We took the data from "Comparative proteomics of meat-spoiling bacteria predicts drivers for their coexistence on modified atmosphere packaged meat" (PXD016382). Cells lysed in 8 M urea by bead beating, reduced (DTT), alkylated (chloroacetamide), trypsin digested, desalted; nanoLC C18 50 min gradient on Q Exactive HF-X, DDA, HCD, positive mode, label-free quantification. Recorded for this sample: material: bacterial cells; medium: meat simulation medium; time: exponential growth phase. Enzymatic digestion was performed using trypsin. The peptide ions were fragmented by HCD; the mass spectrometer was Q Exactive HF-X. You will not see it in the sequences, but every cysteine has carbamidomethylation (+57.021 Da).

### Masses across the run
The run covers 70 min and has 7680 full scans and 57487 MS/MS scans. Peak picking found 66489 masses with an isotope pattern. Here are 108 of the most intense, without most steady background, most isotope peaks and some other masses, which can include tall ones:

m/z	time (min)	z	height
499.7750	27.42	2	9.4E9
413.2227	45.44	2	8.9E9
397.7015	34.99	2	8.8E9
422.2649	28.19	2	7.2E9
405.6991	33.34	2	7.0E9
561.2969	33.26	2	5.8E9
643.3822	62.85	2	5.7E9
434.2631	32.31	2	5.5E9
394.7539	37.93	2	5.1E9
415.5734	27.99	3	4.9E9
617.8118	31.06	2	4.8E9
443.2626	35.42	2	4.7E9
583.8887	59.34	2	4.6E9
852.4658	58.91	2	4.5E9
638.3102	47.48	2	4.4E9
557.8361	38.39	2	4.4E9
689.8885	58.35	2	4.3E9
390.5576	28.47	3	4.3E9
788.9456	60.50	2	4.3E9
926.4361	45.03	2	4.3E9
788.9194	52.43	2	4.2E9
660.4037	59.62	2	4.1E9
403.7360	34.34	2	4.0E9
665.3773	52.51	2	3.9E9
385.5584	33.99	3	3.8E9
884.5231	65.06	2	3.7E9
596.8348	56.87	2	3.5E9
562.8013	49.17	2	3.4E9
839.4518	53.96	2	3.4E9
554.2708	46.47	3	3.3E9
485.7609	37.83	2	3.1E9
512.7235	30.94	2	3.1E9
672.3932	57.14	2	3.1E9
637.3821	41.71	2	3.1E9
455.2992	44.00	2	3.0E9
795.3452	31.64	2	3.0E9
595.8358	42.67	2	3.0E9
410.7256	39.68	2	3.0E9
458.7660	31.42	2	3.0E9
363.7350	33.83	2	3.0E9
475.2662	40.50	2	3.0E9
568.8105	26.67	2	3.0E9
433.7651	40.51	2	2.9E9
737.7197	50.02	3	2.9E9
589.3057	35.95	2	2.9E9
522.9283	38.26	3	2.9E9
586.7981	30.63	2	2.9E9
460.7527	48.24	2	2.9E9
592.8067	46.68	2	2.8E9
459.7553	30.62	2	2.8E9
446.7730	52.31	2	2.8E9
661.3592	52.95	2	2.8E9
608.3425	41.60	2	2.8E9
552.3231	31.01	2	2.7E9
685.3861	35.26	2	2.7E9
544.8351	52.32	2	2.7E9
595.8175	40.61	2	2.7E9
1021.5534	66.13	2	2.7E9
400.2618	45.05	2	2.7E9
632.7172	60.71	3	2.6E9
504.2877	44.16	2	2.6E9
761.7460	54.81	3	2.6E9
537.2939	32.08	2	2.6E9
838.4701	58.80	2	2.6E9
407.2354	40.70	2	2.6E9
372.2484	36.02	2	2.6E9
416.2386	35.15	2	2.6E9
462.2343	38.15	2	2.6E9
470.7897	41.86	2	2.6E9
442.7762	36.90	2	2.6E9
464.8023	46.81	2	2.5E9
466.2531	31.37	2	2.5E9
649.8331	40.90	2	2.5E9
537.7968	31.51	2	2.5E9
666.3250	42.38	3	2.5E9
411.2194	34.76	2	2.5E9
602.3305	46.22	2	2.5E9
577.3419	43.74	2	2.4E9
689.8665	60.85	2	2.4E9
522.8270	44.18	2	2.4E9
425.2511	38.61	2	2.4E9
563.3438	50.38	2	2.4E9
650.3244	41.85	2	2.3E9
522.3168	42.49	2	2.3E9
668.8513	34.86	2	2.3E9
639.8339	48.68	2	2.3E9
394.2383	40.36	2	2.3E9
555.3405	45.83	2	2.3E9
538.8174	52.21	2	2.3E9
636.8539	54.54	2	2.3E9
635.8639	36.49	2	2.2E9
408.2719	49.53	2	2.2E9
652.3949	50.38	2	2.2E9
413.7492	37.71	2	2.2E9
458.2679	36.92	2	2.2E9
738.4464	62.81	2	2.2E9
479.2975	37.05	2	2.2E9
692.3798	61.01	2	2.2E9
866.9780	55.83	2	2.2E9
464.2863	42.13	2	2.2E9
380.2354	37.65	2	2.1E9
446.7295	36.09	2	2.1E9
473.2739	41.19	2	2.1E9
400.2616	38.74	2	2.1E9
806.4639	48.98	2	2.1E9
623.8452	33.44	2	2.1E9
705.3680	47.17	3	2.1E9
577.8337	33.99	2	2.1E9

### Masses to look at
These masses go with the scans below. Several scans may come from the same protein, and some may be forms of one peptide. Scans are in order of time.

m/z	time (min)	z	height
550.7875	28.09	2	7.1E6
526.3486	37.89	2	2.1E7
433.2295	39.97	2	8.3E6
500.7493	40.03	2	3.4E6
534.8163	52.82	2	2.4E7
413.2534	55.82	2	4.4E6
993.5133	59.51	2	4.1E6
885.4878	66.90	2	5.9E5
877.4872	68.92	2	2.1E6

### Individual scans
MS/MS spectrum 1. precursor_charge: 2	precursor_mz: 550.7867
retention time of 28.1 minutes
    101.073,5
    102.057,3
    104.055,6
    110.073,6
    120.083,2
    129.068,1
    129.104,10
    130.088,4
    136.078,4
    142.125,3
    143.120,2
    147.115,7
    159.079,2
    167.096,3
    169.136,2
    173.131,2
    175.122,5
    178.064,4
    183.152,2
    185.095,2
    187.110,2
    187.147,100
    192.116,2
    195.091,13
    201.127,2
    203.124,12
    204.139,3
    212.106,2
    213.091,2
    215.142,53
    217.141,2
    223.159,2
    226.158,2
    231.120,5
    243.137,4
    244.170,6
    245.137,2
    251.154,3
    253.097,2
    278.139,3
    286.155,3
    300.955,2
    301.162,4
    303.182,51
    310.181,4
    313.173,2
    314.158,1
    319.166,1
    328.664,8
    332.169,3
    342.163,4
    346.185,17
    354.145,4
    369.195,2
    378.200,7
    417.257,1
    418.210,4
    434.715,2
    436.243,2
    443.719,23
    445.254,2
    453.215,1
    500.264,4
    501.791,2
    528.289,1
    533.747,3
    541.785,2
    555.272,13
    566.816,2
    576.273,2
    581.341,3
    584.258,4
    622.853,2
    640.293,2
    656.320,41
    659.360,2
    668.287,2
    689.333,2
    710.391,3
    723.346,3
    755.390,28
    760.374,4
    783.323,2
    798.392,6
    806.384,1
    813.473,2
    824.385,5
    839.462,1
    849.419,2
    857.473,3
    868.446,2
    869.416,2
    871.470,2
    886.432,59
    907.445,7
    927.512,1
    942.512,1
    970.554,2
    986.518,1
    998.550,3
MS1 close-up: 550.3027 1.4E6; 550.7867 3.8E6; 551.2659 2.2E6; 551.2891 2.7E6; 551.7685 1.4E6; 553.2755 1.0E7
Ions assigned: no ion series assigned
Rank 1: unknown

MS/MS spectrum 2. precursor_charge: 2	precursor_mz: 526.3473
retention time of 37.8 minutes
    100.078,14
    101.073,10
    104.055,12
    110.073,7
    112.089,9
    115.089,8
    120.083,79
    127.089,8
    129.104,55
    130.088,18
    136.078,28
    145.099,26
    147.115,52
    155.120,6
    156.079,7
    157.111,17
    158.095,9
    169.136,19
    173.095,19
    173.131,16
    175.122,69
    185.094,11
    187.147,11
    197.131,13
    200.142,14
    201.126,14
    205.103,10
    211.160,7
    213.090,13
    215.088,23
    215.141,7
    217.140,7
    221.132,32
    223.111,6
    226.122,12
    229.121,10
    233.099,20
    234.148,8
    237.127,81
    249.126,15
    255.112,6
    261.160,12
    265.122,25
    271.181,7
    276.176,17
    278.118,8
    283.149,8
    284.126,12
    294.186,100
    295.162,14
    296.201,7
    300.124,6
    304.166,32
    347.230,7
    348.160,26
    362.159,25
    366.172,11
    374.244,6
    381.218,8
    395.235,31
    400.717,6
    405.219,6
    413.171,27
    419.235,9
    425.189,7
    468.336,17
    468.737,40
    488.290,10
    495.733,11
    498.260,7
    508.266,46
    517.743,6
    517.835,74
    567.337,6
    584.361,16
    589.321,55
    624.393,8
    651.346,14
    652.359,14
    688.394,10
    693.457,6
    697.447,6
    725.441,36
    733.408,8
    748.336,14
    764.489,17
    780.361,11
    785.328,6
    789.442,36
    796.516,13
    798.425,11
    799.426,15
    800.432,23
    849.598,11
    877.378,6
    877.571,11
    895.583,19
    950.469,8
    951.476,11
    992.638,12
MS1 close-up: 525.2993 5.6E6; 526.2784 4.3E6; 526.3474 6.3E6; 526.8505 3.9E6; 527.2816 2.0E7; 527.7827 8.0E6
Ions assigned:
175.122 y1
584.361 y5
697.447 y6
796.516 y7
895.583 y8
468.336 b4
693.457 b6
347.230 b6 2+
764.489 b7
877.571 b8
157.111 y1-H2O
158.095 y1-NH3
271.181 y2-NH3
567.337 y5-NH3
517.835 parent-NH3 2+
101.073 imm Q
112.089 imm R-NH3
Rank 1: RVVIPQAIR (90%)
Probably mixed in: TYTVPM[Oxidation]VAR (2+, m/z 527.28): b2 265.122, b3 366.172, y5 589.321, y6 688.394, y7 789.442

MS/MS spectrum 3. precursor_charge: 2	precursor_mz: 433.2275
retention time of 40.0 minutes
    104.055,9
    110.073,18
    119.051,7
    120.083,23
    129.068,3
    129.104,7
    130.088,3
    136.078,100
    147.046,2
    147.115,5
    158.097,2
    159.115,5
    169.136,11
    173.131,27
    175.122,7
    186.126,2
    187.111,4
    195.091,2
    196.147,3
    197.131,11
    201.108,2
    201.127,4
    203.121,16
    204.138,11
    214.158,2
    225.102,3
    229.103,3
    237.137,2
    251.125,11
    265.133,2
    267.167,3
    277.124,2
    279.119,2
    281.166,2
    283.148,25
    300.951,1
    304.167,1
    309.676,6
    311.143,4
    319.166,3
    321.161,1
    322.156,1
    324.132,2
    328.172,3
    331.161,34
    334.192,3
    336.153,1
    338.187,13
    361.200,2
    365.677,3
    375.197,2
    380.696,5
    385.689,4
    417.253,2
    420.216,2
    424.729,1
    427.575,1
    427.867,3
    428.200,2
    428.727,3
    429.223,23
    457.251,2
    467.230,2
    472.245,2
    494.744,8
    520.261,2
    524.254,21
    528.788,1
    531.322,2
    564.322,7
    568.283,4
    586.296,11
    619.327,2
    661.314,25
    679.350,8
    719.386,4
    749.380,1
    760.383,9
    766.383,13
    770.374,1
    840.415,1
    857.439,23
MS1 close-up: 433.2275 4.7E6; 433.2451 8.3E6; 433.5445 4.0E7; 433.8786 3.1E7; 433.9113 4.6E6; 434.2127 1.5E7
Ions assigned:
175.122 y1
304.167 y2
417.253 y3
564.322 y4
679.350 y5
766.383 y6
187.111 b2
158.097 y1-NH3
159.115 a2
120.083 imm F
Rank 1: VSDFLER (90%)

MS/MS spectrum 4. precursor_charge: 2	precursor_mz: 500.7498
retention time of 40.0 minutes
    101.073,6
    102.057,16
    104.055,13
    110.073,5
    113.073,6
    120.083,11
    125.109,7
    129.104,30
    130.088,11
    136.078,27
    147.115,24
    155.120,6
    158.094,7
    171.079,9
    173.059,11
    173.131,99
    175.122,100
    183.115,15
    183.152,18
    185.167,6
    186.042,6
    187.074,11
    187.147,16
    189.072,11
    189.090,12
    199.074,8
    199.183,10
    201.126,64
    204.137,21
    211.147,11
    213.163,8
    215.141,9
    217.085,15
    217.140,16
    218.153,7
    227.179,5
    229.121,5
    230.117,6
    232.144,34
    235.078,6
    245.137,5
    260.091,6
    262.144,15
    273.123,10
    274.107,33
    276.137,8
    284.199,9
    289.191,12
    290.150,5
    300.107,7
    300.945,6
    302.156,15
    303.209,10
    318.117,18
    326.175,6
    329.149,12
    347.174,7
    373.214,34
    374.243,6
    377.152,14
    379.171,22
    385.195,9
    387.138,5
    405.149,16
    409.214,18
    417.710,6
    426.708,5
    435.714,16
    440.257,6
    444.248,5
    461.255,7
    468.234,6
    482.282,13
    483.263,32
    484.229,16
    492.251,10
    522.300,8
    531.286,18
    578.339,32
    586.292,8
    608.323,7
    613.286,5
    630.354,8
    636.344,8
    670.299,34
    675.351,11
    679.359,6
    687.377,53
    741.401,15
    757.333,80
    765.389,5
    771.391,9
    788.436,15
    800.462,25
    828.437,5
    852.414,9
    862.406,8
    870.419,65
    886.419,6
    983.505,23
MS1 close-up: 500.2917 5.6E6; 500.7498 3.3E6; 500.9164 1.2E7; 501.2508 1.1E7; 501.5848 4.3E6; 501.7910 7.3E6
Ions assigned:
147.115 y1
204.137 y2
303.209 y3
374.243 y4
578.339 y6
741.401 y7
828.437 y8
173.059 b2
260.091 b3
129.104 y1-H2O
130.088 y1-NH3
405.149 b4-H2O
120.083 imm F
136.078 imm Y
Rank 1: GN[Deamidated]SYGFAVGK (90%)

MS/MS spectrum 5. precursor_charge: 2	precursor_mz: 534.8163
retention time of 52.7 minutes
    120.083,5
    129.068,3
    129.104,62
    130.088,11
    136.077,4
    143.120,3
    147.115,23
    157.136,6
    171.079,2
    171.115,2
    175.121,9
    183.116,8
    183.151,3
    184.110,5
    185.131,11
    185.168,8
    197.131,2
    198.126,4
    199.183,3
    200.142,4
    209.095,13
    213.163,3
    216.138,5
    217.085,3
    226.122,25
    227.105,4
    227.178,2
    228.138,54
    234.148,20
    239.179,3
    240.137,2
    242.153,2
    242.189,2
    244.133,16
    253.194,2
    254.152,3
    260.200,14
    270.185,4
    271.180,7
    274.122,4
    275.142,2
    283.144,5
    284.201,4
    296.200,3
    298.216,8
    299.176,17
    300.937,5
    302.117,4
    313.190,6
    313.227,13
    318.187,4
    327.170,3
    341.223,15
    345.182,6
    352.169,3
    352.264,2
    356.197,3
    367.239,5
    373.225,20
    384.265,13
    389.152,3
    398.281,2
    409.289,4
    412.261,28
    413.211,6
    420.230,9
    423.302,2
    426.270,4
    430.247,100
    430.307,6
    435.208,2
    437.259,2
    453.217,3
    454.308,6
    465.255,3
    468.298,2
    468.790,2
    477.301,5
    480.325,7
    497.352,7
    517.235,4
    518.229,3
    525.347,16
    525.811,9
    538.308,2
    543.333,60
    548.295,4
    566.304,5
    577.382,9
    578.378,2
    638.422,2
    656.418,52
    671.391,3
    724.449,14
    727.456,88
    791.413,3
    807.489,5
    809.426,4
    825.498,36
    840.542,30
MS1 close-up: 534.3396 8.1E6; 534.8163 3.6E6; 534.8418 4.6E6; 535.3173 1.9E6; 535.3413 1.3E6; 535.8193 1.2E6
Ions assigned:
147.115 y1
260.200 y2
430.307 y4
577.382 y5
724.449 y6
825.498 y7
477.301 y8 2+
244.133 b2
345.182 b3
809.426 b7
129.104 y1-H2O
130.088 y1-NH3
242.189 y2-H2O
807.489 y7-H2O
468.298 y8-H2O 2+
468.790 y8-NH3 2+
226.122 b2-H2O
227.105 b2-NH3
327.170 b3-H2O
791.413 b7-H2O
216.138 a2
525.811 parent-H2O 2+
120.083 imm F
Rank 1: DKTFFGLIK (99%)

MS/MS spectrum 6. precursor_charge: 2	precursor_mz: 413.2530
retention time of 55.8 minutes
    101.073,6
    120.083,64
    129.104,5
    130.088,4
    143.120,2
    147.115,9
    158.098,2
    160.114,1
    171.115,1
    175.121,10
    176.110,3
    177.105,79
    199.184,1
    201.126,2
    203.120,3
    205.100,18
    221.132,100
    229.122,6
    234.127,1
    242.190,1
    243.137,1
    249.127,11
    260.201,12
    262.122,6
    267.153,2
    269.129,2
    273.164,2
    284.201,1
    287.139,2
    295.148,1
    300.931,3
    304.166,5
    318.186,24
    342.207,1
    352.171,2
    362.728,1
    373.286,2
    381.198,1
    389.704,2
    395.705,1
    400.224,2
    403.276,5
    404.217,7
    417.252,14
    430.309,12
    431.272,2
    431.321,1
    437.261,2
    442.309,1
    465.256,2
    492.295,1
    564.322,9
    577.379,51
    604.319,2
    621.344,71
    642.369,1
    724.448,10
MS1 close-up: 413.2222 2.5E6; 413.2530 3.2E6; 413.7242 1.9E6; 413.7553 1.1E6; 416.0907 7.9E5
Relative to scan 5, the neutral mass is about 243.13 Da lighter. Recurring here: that scan's y1, y2, y4, y5 and y6.
Ions assigned:
147.115 y1
260.201 y2
373.286 y3
430.309 y4
577.379 y5
724.448 y6
362.728 y6 2+
249.127 b2
129.104 y1-H2O
130.088 y1-NH3
242.190 y2-H2O
221.132 a2
143.120 int(GL-CO)
171.115 int(GL)
177.105 int(FG-CO)
205.100 int(FG)
267.153 int(FF-CO)
284.201 int(GLI)
295.148 int(FF)
318.186 int(FGL)
352.171 int(FFG)
431.272 int(FGLI)
465.256 int(FFGL)
120.083 imm F
Rank 1: TFFGLIK (99%)

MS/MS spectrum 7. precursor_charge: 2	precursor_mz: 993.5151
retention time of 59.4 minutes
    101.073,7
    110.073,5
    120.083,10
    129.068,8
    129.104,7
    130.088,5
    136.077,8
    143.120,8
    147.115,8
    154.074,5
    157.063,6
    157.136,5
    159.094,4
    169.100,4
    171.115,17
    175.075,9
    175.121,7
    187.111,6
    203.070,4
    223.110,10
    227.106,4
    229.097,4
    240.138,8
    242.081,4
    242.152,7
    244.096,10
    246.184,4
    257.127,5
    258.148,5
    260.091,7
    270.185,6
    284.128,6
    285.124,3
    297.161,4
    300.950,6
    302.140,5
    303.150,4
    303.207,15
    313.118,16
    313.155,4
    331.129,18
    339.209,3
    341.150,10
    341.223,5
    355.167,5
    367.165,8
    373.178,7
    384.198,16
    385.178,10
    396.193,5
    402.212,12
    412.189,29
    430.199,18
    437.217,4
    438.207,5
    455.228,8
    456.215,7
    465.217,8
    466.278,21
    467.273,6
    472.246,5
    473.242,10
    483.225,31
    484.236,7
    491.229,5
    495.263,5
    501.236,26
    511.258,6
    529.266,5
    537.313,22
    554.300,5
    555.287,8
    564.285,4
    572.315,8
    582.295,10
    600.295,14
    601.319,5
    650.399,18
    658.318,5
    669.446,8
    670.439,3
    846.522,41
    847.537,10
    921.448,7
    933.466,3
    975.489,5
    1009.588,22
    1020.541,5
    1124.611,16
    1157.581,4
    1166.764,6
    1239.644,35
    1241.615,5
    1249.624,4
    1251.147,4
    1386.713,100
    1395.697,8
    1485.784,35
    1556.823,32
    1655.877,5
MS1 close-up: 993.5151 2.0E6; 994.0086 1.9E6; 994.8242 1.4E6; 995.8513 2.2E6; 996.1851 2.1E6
Ions assigned:
147.115 y1
246.184 y2
303.207 y3
466.278 y4
537.313 y5
650.399 y6
846.522 y8
1009.588 y9
1124.611 y10
1239.644 y11
1386.713 y12
1485.784 y13
1556.823 y14
1655.877 y15
129.068 b2
244.096 b3
331.129 b4
430.199 b5
501.236 b6
129.104 y1-H2O
130.088 y1-NH3
554.300 y10-NH3 2+
313.118 b4-H2O
412.189 b5-H2O
483.225 b6-H2O
582.295 b7-H2O
101.073 a2
473.242 a6
143.120 int(VA-CO)
169.100 int(SV-H2O)
171.115 int(VA)
175.075 int(N[Deamidated]S-CO)
187.111 int(SV)
203.070 int(N[Deamidated]S)
240.138 int(SVA-H2O)
242.081 int(GN[Deamidated]S-H2O)
258.148 int(SVA)
260.091 int(GN[Deamidated]S)
270.185 int(VAV)
284.128 int(N[Deamidated]SV-H2O)
302.140 int(N[Deamidated]SV)
373.178 int(N[Deamidated]SVA)
120.083 imm F
136.077 imm Y
Rank 1: AGN[Deamidated]SVAVFDDYPVLAYGVK (98%)

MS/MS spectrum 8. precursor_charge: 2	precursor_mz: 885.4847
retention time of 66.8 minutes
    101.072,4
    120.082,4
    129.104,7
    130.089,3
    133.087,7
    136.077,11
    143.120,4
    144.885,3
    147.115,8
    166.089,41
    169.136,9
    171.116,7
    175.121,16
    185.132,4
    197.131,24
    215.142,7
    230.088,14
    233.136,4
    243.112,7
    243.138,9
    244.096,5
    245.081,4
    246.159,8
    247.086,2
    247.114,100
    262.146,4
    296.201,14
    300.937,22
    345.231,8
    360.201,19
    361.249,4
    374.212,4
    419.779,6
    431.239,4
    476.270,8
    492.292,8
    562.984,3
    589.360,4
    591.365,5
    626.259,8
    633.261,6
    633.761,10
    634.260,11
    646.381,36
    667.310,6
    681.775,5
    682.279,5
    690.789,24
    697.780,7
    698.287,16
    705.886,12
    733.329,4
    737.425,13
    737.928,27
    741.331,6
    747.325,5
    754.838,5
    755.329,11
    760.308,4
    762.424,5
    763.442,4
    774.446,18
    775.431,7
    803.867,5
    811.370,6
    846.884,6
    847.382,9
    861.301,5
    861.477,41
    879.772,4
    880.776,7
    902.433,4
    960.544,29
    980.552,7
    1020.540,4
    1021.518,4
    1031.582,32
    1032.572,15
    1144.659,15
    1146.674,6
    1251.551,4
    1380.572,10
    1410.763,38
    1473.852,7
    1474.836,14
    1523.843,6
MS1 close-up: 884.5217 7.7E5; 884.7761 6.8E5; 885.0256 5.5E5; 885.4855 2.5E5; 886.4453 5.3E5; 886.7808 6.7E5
Ions assigned:
147.115 y1
361.249 y3
492.292 y4
591.365 y5
1410.763 y12
705.886 y12 2+
1523.843 y13
762.424 y13 2+
247.114 b2
360.201 b3
129.104 y1-H2O
130.089 y1-NH3
296.201 b3-CH4SO
101.072 imm Q
120.082 imm F
Rank 1: VM[Oxidation]IPSFVNQFVMTLK (90%)

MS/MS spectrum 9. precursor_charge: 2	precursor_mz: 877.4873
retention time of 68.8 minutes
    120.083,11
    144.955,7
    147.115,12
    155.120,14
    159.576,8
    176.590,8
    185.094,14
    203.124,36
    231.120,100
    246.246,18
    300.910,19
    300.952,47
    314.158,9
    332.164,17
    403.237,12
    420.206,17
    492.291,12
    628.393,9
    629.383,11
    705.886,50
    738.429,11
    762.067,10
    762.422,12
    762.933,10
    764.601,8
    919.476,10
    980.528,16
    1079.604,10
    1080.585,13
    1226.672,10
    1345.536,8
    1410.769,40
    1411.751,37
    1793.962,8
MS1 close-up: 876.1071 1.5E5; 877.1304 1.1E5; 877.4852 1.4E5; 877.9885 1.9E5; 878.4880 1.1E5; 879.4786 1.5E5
Against scan 8, this peptide measures about 15.99 Da lighter. Shared peaks include that scan's y1, y4, y12, y12 2+ and y13 2+. Moved by the same mass: that scan's b2 to 231.120.
Ions assigned:
147.115 y1
492.291 y4
738.429 y6
980.528 y8
1079.604 y9
1226.672 y10
1410.769 y12
705.886 y12 2+
762.422 y13 2+
231.120 b2
203.124 a2
185.094 int(PS)
332.164 int(PSF)
120.083 imm F
Rank 1: VMIPSFVNQFVMTLK (99%)

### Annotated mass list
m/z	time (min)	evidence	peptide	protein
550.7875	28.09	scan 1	unknown	-
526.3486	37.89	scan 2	RVVIPQAIR	Glutamine ABC transporter substrate-binding protein GlnH (A0A1D2L6T5)
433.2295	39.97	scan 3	VSDFLER	Glutamine ABC transporter substrate-binding protein GlnH (A0A1D2L6T5)
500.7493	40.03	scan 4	GN[Deamidated]SYGFAVGK	Glutamine ABC transporter substrate-binding protein GlnH (A0A1D2L6T5)
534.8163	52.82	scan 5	DKTFFGLIK	Glutamine ABC transporter substrate-binding protein GlnH (A0A1D2L6T5)
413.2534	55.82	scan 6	TFFGLIK	Glutamine ABC transporter substrate-binding protein GlnH (A0A1D2L6T5)
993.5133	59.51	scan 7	AGN[Deamidated]SVAVFDDYPVLAYGVK	Glutamine ABC transporter substrate-binding protein GlnH (A0A1D2L6T5)
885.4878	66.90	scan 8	VM[Oxidation]IPSFVNQFVMTLK	Glutamine ABC transporter substrate-binding protein GlnH (A0A1D2L6T5)
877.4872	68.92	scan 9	VMIPSFVNQFVMTLK	Glutamine ABC transporter substrate-binding protein GlnH (A0A1D2L6T5)

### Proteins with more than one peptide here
- Scans 2, 3, 4, 5, 6, 7, 8 and 9: 7 peptides of Glutamine ABC transporter substrate-binding protein GlnH (BTBSAS_90038, A0A1D2L6T5). These scans cover residues 416-434, 448-457, 499-507, 634-657 and 705-711 of its 720 residues.